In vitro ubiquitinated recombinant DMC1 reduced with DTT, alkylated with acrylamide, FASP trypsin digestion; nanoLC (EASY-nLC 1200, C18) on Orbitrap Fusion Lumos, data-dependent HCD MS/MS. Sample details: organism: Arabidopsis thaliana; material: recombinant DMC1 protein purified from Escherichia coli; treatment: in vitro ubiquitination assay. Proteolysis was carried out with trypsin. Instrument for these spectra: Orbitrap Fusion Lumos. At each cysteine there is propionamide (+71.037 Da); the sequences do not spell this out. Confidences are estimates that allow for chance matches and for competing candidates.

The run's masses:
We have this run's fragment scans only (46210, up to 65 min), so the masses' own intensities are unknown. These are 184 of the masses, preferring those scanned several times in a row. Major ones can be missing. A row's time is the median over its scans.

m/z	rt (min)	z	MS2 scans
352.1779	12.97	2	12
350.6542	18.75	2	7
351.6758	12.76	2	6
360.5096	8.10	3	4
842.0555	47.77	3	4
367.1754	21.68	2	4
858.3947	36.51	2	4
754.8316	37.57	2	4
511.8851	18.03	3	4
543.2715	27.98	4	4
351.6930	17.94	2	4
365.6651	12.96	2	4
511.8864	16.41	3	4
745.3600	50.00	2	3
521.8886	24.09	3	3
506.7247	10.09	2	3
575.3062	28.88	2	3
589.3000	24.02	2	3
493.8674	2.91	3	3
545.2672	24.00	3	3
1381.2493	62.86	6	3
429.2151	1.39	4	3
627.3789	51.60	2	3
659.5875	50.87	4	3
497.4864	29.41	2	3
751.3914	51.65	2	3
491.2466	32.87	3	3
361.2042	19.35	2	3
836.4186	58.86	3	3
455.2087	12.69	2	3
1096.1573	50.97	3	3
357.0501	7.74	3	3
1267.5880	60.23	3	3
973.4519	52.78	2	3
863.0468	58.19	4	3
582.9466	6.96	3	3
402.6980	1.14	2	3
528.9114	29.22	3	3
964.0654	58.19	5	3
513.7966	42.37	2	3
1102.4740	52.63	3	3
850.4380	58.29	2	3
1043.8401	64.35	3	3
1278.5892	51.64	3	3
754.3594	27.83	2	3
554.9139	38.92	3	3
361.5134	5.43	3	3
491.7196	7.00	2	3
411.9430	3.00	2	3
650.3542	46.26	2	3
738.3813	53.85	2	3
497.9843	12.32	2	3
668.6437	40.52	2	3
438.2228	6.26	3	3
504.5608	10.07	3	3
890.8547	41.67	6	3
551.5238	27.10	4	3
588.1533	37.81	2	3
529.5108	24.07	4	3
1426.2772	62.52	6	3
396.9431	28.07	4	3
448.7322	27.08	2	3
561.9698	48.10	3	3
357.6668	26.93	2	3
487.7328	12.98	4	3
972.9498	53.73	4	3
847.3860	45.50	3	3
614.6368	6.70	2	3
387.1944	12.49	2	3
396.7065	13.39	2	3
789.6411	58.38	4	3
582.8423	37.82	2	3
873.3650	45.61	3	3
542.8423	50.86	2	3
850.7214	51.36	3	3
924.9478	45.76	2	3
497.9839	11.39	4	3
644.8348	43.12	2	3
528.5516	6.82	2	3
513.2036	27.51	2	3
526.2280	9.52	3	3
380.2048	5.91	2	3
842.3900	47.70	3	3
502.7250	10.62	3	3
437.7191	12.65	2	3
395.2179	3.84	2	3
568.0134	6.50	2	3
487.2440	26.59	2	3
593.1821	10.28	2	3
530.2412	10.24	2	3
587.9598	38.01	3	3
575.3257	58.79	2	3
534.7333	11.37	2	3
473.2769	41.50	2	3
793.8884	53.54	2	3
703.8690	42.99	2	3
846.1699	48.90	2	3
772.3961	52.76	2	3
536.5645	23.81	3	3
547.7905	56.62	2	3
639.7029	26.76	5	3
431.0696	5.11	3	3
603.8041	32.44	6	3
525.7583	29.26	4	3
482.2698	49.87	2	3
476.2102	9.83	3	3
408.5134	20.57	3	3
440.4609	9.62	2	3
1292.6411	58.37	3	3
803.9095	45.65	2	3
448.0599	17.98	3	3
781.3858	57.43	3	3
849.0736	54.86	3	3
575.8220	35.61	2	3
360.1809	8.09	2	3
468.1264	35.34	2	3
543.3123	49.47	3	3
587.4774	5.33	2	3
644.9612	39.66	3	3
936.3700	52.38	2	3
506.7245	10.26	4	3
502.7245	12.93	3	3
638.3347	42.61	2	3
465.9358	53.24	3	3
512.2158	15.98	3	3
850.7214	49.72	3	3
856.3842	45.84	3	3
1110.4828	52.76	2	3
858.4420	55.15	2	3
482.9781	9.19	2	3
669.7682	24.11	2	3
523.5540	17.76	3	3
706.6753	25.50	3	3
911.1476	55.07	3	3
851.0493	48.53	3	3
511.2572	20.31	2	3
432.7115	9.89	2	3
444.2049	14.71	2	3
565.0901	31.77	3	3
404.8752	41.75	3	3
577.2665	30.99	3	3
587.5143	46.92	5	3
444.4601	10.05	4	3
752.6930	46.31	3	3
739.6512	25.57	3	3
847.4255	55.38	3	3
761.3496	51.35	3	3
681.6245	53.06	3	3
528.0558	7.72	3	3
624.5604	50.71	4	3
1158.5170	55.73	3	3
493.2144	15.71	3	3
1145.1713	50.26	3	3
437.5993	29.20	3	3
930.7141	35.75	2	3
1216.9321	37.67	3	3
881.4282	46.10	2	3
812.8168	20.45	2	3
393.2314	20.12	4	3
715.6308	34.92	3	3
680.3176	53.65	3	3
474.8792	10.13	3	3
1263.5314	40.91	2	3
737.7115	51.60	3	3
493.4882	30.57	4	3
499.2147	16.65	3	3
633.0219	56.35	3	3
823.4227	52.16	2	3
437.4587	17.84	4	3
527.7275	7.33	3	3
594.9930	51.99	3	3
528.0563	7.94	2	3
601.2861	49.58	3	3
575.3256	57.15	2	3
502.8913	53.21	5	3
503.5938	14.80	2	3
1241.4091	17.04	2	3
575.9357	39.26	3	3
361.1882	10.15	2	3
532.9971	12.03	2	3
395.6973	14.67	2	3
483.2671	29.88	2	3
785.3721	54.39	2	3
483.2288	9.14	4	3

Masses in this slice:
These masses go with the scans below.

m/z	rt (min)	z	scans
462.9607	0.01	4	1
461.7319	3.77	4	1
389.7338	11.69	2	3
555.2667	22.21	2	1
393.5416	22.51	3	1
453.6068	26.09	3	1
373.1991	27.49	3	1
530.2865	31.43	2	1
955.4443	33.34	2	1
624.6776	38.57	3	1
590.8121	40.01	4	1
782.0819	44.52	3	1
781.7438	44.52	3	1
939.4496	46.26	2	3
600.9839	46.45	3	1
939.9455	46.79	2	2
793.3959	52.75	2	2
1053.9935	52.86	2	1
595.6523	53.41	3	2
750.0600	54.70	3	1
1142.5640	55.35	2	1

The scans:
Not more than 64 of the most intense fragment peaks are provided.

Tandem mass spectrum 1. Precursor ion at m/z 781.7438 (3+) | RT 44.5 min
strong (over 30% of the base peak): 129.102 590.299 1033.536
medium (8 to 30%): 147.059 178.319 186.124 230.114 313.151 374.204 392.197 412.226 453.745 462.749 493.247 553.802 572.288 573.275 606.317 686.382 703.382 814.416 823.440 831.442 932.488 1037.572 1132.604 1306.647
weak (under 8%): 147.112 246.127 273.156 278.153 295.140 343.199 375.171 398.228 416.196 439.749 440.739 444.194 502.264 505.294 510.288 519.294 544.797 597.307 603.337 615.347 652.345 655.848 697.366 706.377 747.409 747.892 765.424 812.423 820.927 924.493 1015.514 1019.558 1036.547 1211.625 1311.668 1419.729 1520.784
Peak labels: 590.30: y_5; 129.10: y_1-H2O; 1033.54: y_9; 703.38: y_6; 932.49: y_8; 313.15: int. PTN; 462.75: b_9^2+; 606.32: b_11^2+; 1306.65: y_11; 453.75: b_9-H2O^2+; 1037.57: b_10; 686.38: b_7; 573.28: y_5-NH3; 1132.60: y_10; 230.11: int. TQ; 186.12: int. GK; 814.42: y_7-NH3; 392.20: y_3; 374.20: b_4; 412.23: b_8^2+; 831.44: y_7; 823.44: b_8; 572.29: y_5-H2O; 493.25: y_4; 375.17: y_3-NH3; 295.14: int. PTN-H2O; 273.16: b_3; 1211.63: b_11; 597.31: b_11-H2O^2+; 615.35: b_6; 147.11: y_1; 1419.73: y_12; 697.37: b_13-H2O^2+; 1019.56: b_10-H2O; 924.49: b_9; 510.29: b_10-H2O^2+; 444.19: int. PTNM; 278.15: y_2; 519.29: b_10^2+; 655.85: b_12^2+; 706.38: b_13^2+; 1520.78: y_13; 502.26: b_5; 343.20: int. TQL; 747.89: b_14-H2O^2+; 820.93: b_15^2+
Candidate sequences:
1. SGKTQLAHTLCVTTQLPTNMK [very strong]

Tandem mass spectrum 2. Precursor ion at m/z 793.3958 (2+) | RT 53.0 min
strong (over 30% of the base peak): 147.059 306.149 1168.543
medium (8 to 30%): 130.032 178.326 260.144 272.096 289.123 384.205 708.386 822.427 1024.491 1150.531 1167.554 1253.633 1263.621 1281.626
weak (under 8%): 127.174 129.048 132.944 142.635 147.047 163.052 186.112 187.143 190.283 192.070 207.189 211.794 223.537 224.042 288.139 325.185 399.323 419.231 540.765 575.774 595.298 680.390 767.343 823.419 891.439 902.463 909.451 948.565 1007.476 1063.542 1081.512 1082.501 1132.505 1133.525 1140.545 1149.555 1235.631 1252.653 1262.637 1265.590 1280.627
Peak labels: 306.15: y_2; 1150.53: b_11-NH3; 384.21: b_3; 1263.62: b_12-NH3; 708.39: b_6; 822.43: b_7; 1167.55: b_11; 1262.64: b_12-H2O; 1149.56: b_11-H2O; 288.14: y_2-H2O; 1280.63: b_12; 909.45: b_8; 595.30: b_5; 680.39: a_6; 891.44: b_8-H2O; 575.77: b_11-NH3^2+; 325.19: int. PNI; 540.77: b_10^2+; 419.23: y_3
Candidate sequences:
1. VFHPNINSNGSICL [very strong]

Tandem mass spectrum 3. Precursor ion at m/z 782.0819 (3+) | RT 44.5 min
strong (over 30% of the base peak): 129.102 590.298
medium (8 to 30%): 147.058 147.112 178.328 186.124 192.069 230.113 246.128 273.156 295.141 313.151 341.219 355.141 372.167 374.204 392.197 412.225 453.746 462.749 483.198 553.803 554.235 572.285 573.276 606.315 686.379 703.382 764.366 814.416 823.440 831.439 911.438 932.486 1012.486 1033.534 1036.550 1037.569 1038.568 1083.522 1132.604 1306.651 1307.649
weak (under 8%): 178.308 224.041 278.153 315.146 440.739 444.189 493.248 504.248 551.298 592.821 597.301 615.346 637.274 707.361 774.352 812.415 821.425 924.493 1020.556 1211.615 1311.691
Peak labels: 590.30: y_5; 129.10: y_1-H2O; 1033.53: y_9; 703.38: y_6; 932.49: y_8; 313.15: int. PTN; 606.32: b_11^2+; 453.75: b_9-H2O^2+; 186.12: int. GK; 1132.60: y_10; 573.28: y_5-NH3; 374.20: b_4; 1307.65: y_11 isotope; 686.38: b_7; 462.75: b_9^2+; 230.11: int. TQ; 1306.65: y_11; 831.44: y_7; 392.20: y_3; 572.29: y_5-H2O; 412.23: b_8^2+; 1038.57: b_10 isotope; 1037.57: b_10; 823.44: b_8; 147.11: y_1; 273.16: b_3; 814.42: y_7-NH3; 295.14: int. PTN-H2O; 493.25: y_4; 924.49: b_9; 615.35: b_6; 1211.62: b_11; 278.15: y_2; 444.19: int. PTNM; 812.42: b_15-NH3^2+; 1020.56: b_10-NH3
Candidate sequences:
1. SGKTQLAHTLCVTTQLPTNMK as its M+1 isotope [very strong]

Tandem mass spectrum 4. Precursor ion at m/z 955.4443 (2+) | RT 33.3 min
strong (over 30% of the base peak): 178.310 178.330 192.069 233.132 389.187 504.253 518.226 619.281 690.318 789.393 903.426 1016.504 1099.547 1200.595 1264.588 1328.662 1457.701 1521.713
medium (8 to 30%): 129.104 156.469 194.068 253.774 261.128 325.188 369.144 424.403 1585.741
Peak labels: 690.32: y_7; 903.43: y_9; 233.13: a_2; 389.19: b_3; 504.25: y_5; 1200.60: y_12-CH4SO; 1264.59: y_12; 1016.50: y_10; 1457.70: y_14-CH4SO; 619.28: y_6; 789.39: y_8; 1521.71: y_14; 1099.55: y_11-CH4SO; 1328.66: y_13-CH4SO; 518.23: b_4; 261.13: b_2; 325.19: b_3-CH4SO
Candidate sequences:
1. M[Oxidation]IQEQTM[Oxidation]LNVADNSGAR [very strong]

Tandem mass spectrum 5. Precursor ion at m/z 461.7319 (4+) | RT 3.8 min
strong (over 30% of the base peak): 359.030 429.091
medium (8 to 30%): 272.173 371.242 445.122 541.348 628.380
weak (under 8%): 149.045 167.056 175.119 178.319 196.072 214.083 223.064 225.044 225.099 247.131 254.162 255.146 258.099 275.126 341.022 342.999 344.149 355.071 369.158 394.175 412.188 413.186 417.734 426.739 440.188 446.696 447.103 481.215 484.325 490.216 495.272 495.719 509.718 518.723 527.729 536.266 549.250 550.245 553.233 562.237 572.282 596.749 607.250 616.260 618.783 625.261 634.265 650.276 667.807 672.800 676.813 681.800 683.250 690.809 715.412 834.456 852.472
Peak labels: none
Candidate sequences: unidentified

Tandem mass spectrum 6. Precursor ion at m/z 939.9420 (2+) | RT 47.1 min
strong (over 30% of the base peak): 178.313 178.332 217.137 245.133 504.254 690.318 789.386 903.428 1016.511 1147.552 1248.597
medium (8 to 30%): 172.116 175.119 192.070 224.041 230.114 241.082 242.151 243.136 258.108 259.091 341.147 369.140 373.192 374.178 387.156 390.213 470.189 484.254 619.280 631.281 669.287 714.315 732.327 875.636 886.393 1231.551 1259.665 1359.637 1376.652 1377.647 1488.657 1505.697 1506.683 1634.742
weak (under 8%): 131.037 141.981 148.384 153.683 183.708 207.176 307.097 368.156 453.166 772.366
Against scan 4, the neutral mass is about 31.00 Da lighter. The peaks in common include that scan's y_5, y_6, y_7, y_8, y_9 and y_10.
Peak labels: 903.43: y_9; 1248.60: y_12; 1147.55: y_11; 1016.51: y_10; 690.32: y_7; 217.14: a_2; 504.25: y_5; 789.39: y_8; 245.13: b_2; 1377.65: y_13; 1506.68: y_14; 619.28: y_6; 258.11: int. QE; 1634.74: y_15; 241.08: int. EQ[Deamidated]-H2O; 1359.64: y_13-H2O; 373.19: b_3; 390.21: y_4; 242.15: int. IQ; 732.33: b_6; 259.09: int. EQ[Deamidated]; 714.32: b_6-H2O; 886.39: y_9-NH3; 175.12: y_1; 631.28: b_5; 230.11: int. QE-CO; 772.37: y_8-NH3
Candidate sequences:
1. MIQEQ[Deamidated]TMLNVADNSGAR [moderate]
2. MIQ[Deamidated]EQTMLNVADNSGAR [very weak]
Positional isomers that this scan does not fully resolve.

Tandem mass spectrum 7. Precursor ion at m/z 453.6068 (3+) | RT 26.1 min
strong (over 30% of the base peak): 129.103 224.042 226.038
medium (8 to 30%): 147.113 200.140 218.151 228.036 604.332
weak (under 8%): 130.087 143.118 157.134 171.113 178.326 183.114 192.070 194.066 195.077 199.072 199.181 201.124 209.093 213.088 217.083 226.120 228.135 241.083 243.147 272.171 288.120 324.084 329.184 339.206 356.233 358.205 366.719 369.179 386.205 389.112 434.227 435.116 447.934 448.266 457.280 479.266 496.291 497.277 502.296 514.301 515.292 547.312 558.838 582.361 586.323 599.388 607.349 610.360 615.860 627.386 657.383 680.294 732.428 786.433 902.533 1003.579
Peak labels: 129.10: y_1-H2O; 604.33: y_6; 218.15: y_2; 200.14: y_2-H2O; 147.11: y_1; 732.43: y_7; 434.23: y_4; 130.09: y_1-NH3; 1003.58: y_10; 497.28: b_5-NH3; 627.39: b_6; 514.30: b_5; 615.86: y_12^2+; 502.30: y_10^2+; 902.53: y_9; 226.12: b_2-NH3; 610.36: b_6-NH3; 599.39: a_6; 448.27: p-NH3^3+ isotope; 366.72: y_7^2+; 586.32: y_6-H2O; 558.84: y_11^2+; 547.31: y_5; 329.18: y_3-H2O; 447.93: p-NH3^3+; 339.21: b_3-NH3; 607.35: y_12-NH3^2+; 358.21: y_7-NH3^2+; 243.15: b_2; 201.12: y_2-NH3; 356.23: b_3; 386.21: int. NLTG; 288.12: int. SEA; 457.28: b_4; 496.29: b_5-H2O
Candidate sequences:
1. KNLTGIKGLSEAK [very strong]

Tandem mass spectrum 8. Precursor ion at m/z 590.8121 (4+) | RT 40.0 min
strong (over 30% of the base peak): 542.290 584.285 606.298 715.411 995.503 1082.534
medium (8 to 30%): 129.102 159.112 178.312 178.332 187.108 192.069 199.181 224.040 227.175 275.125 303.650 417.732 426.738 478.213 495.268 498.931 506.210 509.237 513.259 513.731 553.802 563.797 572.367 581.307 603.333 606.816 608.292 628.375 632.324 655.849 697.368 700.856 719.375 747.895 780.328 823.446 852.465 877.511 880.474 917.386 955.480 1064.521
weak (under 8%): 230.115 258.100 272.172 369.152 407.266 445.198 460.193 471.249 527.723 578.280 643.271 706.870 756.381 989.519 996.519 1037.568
Peak labels: 606.30: y_5; 542.29: y_5-CH4SO; 303.65: y_5^2+; 655.85: b_12^2+; 719.38: y_6; 697.37: b_13-H2O^2+; 129.10: y_1-H2O; 747.90: b_14-H2O^2+; 823.45: b_8; 509.24: y_4; 1037.57: b_10; 471.25: b_13^3+
Candidate sequences:
1. SGKTQLAHTLCVTTQLPTNM[Oxidation]K as its M+1 isotope [strong]

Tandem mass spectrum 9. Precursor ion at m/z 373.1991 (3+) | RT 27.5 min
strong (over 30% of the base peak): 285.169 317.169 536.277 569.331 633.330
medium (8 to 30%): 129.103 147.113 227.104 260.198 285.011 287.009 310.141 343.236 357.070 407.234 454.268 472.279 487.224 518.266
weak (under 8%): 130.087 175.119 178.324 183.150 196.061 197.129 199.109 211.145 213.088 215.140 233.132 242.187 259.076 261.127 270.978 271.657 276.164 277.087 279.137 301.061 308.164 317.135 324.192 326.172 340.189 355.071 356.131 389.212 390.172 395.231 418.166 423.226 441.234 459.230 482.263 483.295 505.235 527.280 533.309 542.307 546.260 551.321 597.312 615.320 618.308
Peak labels: none
Candidate sequences: unknown

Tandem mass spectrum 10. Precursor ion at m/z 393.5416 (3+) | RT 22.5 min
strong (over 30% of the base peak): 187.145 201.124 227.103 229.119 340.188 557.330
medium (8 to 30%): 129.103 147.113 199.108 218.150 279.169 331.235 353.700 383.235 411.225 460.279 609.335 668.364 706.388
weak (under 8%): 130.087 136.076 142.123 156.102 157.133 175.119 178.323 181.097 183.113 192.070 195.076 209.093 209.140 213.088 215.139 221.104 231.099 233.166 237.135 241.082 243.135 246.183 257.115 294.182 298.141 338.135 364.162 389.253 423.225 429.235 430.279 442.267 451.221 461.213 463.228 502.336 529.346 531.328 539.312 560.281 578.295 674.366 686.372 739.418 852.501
Peak labels: 187.15: a_2; 129.10: y_1-H2O; 147.11: y_1; 609.34: y_5; 706.39: y_6; 383.24: y_3; 353.70: y_6^2+; 130.09: y_1-NH3; 215.14: b_2; 246.18: y_2
Candidate sequences:
1. TLEEPPEHVK [very strong]

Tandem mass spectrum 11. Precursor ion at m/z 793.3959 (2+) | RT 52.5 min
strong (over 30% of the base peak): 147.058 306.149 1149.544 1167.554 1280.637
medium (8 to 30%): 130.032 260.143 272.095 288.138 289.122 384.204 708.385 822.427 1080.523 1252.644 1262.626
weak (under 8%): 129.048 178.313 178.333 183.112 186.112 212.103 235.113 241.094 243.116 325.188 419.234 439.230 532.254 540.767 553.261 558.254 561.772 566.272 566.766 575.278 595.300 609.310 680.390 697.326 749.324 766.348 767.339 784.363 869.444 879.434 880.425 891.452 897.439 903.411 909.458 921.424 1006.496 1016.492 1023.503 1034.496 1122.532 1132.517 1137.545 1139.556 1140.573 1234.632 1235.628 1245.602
Same precursor as scan 2. Recurring here: that scan's b_6, b_7, b_8, b_10^2+, b_11, b_12, y_2 and y_3.
Peak labels: 306.15: y_2; 1167.55: b_11; 1149.54: b_11-H2O; 1280.64: b_12; 1262.63: b_12-H2O; 384.20: b_3; 1252.64: a_12; 708.39: b_6; 822.43: b_7; 288.14: y_2-H2O; 1080.52: b_10; 1023.50: b_9; 575.28: b_11-H2O^2+; 909.46: b_8; 540.77: b_10^2+; 595.30: b_5; 419.23: y_3; 1139.56: a_11; 680.39: a_6; 439.23: int. PNIN; 325.19: int. PNI; 891.45: b_8-H2O; 532.25: b_10-NH3^2+; 212.10: int. PN
Candidate sequences:
1. VFHPNINSNGSICL [very strong]

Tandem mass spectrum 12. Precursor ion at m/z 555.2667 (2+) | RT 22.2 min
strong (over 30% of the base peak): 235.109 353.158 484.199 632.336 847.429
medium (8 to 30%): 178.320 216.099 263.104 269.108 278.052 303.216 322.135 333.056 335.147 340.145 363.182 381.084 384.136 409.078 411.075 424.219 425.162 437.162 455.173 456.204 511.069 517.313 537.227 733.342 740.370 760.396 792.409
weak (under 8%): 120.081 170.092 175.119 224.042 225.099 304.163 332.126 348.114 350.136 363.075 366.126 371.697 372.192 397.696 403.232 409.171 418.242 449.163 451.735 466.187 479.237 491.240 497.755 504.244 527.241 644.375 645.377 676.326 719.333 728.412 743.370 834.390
Peak labels: 235.11: a_2; 847.43: y_7; 632.34: y_5; 517.31: y_4; 424.22: y_7^2+; 263.10: b_2; 760.40: y_6; 303.22: y_2; 120.08: immonium F; 418.24: y_3; 372.19: y_6-NH3^2+; 743.37: y_6-NH3; 497.76: y_8^2+; 371.70: y_6-H2O^2+; 350.14: b_3; 332.13: b_3-H2O
Candidate sequences:
1. DFSQDVDRK [very strong]

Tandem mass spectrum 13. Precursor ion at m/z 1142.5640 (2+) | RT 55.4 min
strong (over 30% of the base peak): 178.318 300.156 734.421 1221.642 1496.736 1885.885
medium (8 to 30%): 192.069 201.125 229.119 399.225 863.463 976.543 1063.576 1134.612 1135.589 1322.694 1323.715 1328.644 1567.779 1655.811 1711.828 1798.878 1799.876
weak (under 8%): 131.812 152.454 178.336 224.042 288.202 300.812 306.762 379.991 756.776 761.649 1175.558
Peak labels: 734.42: y_6; 300.16: b_3; 1496.74: y_13; 1221.64: y_11; 1885.89: y_18; 229.12: b_2; 863.46: y_7; 1322.69: y_12; 1063.58: y_9; 1567.78: y_14; 1711.83: y_16; 399.23: b_4; 1799.88: y_17 isotope; 201.13: a_2; 1134.61: y_10; 1798.88: y_17; 976.54: y_8; 288.20: y_2
Candidate sequences:
1. DLAVSSGSACTSASLEPSYVLR [strong]
2. EVAVSSGSACTSASLEPSYVLR [very weak]
The evidence is split between these peptides.

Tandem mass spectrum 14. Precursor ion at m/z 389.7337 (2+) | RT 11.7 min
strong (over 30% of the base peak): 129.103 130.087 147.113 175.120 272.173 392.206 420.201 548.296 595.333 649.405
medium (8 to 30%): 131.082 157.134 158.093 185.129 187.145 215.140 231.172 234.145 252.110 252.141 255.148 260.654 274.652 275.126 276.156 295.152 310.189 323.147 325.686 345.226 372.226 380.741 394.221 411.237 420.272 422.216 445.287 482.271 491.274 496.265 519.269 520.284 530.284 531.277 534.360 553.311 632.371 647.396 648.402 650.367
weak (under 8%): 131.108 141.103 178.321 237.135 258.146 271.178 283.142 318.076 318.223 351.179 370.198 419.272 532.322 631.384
Peak labels: 548.30: b_6; 650.37: y_7; 274.65: b_6^2+; 530.28: b_6-H2O; 553.31: y_6; 325.69: y_7^2+; 482.27: y_5; 411.24: b_5; 231.17: y_2
Candidate sequences:
1. KPAGGHVL [moderate]

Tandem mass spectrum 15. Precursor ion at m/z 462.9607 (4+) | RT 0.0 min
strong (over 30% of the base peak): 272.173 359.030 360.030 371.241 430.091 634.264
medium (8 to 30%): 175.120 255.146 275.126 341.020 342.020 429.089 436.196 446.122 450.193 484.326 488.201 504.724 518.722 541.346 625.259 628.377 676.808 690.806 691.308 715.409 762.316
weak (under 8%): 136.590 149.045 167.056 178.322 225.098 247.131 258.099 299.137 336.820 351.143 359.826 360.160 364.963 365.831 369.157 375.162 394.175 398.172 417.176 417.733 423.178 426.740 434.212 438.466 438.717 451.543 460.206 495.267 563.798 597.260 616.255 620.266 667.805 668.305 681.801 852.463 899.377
Peak labels: none
Candidate sequences: unknown

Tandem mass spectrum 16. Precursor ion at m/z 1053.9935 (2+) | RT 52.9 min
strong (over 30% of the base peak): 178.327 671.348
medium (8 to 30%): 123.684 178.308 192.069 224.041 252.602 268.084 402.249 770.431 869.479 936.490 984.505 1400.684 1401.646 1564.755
Peak labels: 671.35: y_6; 1400.68: y_12; 869.48: y_8; 984.51: y_9; 402.25: y_3
Candidate sequences:
1. GSAEAQYCELDVVPGDLNR [strong]

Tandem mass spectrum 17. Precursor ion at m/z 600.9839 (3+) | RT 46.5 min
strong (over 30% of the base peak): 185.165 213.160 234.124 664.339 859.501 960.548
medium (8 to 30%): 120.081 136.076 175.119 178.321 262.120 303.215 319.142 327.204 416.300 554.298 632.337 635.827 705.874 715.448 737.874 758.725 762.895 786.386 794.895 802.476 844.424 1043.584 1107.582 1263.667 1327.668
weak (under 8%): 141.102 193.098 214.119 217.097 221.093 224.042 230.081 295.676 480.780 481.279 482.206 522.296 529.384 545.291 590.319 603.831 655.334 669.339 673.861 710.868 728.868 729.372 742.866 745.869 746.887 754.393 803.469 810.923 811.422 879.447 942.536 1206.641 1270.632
Peak labels: 185.17: a_2; 960.55: y_9; 859.50: y_8; 213.16: b_2; 234.12: int. NF-CO; 664.34: y_12^2+; 737.87: y_13^2+; 794.90: y_14^2+; 262.12: int. NF; 1107.58: y_10; 175.12: y_1; 327.20: b_3; 319.14: int. NFG; 1043.58: y_10-CH4SO; 303.22: y_2; 1327.67: y_12; 632.34: y_12-CH4SO^2+; 136.08: immonium Y; 802.48: y_7; 554.30: y_10^2+; 786.39: y_14-NH3^2+; 762.90: y_14-CH4SO^2+; 416.30: y_3; 715.45: y_6; 1263.67: y_12-CH4SO; 120.08: immonium F; 844.42: y_15^2+; 705.87: y_13-CH4SO^2+; 635.83: y_11^2+; 214.12: int. VN; 522.30: y_10-CH4SO^2+; 942.54: y_9-H2O; 529.38: y_4; 603.83: y_11-CH4SO^2+; 193.10: int. GY-CO; 655.33: y_12-H2O^2+; 545.29: y_10-H2O^2+; 481.28: y_9^2+ isotope; 480.78: y_9^2+; 482.21: int. NFGY; 221.09: int. GY; 729.37: y_13-H2O^2+ isotope; 728.87: y_13-H2O^2+
Candidate sequences:
1. IVNFGYM[Oxidation]TGSDALIKR [very strong]

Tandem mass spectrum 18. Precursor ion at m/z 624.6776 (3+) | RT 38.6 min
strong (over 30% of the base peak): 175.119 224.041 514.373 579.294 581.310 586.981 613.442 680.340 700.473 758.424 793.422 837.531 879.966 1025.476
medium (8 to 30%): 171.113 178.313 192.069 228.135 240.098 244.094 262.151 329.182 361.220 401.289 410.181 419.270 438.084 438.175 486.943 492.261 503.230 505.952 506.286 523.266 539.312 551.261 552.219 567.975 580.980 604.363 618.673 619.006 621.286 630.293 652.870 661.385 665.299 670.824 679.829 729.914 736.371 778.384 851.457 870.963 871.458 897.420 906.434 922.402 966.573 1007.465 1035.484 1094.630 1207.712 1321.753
Peak labels: 879.97: y_16^2+; 700.47: y_6; 586.98: y_16^3+; 613.44: y_5; 758.42: y_13^2+; 514.37: y_4; 837.53: y_7; 175.12: y_1; 871.46: y_16-NH3^2+; 966.57: y_8; 567.98: y_15^3+; 619.01: p-NH3^3+; 851.46: y_15^2+; 661.39: y_11^2+; 419.27: y_7^2+; 1035.48: b_10; 1094.63: y_9; 729.91: y_12^2+; 171.11: b_2; 665.30: b_7; 401.29: y_3; 618.67: p-H2O^3+; 228.14: b_3; 870.96: y_16-H2O^2+; 1321.75: y_11; 1207.71: y_10; 604.36: y_10^2+; 630.29: b_12^2+; 438.18: int. EGHN; 621.29: b_12-H2O^2+; 736.37: b_14^2+; 551.26: b_6; 539.31: y_9-NH3^2+; 679.83: b_13^2+; 670.82: b_13-H2O^2+; 778.38: b_8; 652.87: y_11-NH3^2+; 244.09: int. GGE; 523.27: a_6
Candidate sequences:
1. IGGEGHNLQEHSVILIR [very strong]

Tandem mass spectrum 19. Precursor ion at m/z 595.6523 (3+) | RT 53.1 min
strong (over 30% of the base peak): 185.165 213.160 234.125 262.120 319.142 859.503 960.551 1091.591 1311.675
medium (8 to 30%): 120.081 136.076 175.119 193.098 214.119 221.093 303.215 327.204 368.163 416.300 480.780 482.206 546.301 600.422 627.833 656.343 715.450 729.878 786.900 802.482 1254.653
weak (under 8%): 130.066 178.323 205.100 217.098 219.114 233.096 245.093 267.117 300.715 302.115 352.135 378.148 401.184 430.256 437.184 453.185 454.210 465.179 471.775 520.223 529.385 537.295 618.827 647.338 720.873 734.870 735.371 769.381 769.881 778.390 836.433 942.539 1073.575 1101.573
Against scan 17, the neutral mass is about 15.99 Da lighter. The peaks in common include that scan's y_2, y_3, y_4, y_6, y_7, y_8, y_9 and y_9^2+. Moved by the same mass, divided by the ion's charge: scan 17's y_10 to 1091.59, y_10^2+ to 546.30, y_11^2+ to 627.83, y_12 to 1311.68, y_12^2+ to 656.34.
Peak labels: 185.17: a_2; 960.55: y_9; 859.50: y_8; 1091.59: y_10; 234.13: int. NF-CO; 262.12: int. NF; 213.16: b_2; 1311.68: y_12; 319.14: int. NFG; 656.34: y_12^2+; 136.08: immonium Y; 600.42: y_5; 786.90: y_14^2+; 327.20: b_3; 546.30: y_10^2+; 729.88: y_13^2+; 480.78: y_9^2+; 802.48: y_7; 175.12: y_1; 1254.65: y_11; 715.45: y_6; 416.30: y_3; 214.12: int. VN; 303.22: y_2; 368.16: int. FGY; 120.08: immonium F; 482.21: int. NFGY; 193.10: int. GY-CO; 221.09: int. GY; 627.83: y_11^2+; 529.39: y_4; 778.39: y_14-NH3^2+; 836.43: y_15^2+; 205.10: int. FG; 430.26: y_8^2+; 942.54: y_9-H2O; 1073.58: y_10-H2O; 233.10: int. MT; 647.34: y_12-H2O^2+; 537.30: y_10-H2O^2+; 352.14: int. GYM; 720.87: y_13-H2O^2+; 453.19: int. GYMT; 471.78: y_9-H2O^2+; 618.83: y_11-H2O^2+; 300.72: y_5^2+
Candidate sequences:
1. IVNFGYMTGSDALIKR [very strong]

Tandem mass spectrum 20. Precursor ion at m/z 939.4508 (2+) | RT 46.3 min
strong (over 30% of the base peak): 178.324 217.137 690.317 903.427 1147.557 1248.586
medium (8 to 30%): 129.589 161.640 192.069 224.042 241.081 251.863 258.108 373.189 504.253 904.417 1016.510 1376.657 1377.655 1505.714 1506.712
Relative to scan 4, the neutral mass is about 31.99 Da lighter. Recurring here: scan 4's y_5, y_7, y_9 and y_10.
Peak labels: 903.43: y_9; 1147.56: y_11; 690.32: y_7; 217.14: a_2; 373.19: b_3; 1016.51: y_10; 504.25: y_5; 1377.66: y_13 isotope; 1376.66: y_13; 258.11: int. QE
Candidate sequences:
1. MIQEQTMLNVADNSGAR [very strong]

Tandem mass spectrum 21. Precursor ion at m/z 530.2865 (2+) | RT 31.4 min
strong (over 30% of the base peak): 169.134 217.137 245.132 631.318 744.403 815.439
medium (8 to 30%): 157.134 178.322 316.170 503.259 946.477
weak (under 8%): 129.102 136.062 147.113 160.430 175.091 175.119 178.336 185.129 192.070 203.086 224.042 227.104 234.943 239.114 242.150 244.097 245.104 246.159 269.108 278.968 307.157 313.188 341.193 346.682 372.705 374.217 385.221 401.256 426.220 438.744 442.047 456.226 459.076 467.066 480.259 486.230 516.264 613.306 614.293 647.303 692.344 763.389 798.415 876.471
Peak labels: 815.44: y_7; 217.14: a_2; 631.32: y_5; 744.40: y_6; 245.13: b_2; 316.17: b_3; 946.48: y_8; 503.26: y_4; 157.13: int. AI-CO; 614.29: y_5-NH3; 374.22: y_3; 185.13: int. AI; 203.09: int. MA; 175.12: y_1; 798.42: y_7-NH3; 613.31: y_5-H2O; 246.16: y_2; 486.23: y_4-NH3; 242.15: int. IQ; 307.16: y_5-H2O^2+; 372.71: y_6^2+; 313.19: int. AIQ; 175.09: int. MA-CO
Candidate sequences:
1. LMAIQEQAR [very strong]

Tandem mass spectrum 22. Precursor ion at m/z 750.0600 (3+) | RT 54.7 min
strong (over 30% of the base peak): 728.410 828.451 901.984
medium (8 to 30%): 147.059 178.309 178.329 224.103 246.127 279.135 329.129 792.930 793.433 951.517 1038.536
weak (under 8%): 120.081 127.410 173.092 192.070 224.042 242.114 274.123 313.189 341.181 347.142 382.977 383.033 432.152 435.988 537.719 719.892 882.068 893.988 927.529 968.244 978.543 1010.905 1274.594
Peak labels: 901.98: y_16^2+; 728.41: y_13^2+; 828.45: y_15^2+; 951.52: y_17^2+; 793.43: y_14^2+ isotope; 1038.54: y_18^2+; 329.13: b_3-H2O; 246.13: int. CV-CO; 792.93: y_14^2+; 173.09: b_2; 347.14: b_3; 927.53: y_9; 719.89: y_13-NH3^2+; 274.12: int. CV; 120.08: immonium F
Candidate sequences:
1. ATCVFAEPQFRPAVVESVAR [strong]

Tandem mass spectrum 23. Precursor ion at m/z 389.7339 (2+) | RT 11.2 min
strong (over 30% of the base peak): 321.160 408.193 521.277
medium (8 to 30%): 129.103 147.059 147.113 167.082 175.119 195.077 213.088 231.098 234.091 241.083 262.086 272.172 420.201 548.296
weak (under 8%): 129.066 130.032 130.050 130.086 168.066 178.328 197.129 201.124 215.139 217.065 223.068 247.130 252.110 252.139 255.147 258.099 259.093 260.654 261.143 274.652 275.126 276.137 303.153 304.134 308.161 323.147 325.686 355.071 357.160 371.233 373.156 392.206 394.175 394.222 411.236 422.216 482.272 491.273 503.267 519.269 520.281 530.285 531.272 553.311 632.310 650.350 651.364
Peak labels: none
Candidate sequences: not identified

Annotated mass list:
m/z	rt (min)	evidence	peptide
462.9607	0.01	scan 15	unlabelled
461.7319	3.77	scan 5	unlabelled
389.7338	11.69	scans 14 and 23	KPAGGHVL (uncertain)
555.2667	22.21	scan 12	DFSQDVDRK
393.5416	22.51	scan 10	TLEEPPEHVK
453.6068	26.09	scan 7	KNLTGIKGLSEAK
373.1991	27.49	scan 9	unlabelled
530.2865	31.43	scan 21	LMAIQEQAR
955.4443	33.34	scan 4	M[Oxidation]IQEQTM[Oxidation]LNVADNSGAR
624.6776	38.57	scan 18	IGGEGHNLQEHSVILIR
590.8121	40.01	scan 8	SGKTQLAHTLCVTTQLPTNM[Oxidation]K as its M+1 isotope
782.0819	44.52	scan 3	SGKTQLAHTLCVTTQLPTNMK as its M+1 isotope
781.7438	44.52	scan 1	SGKTQLAHTLCVTTQLPTNMK
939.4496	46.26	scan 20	MIQEQTMLNVADNSGAR
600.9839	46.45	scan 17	IVNFGYM[Oxidation]TGSDALIKR
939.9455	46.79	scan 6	MIQEQ[Deamidated]TMLNVADNSGAR (site uncertain)
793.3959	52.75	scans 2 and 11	VFHPNINSNGSICL
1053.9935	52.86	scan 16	GSAEAQYCELDVVPGDLNR
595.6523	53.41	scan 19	IVNFGYMTGSDALIKR
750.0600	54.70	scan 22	ATCVFAEPQFRPAVVESVAR
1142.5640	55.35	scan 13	DLAVSSGSACTSASLEPSYVLR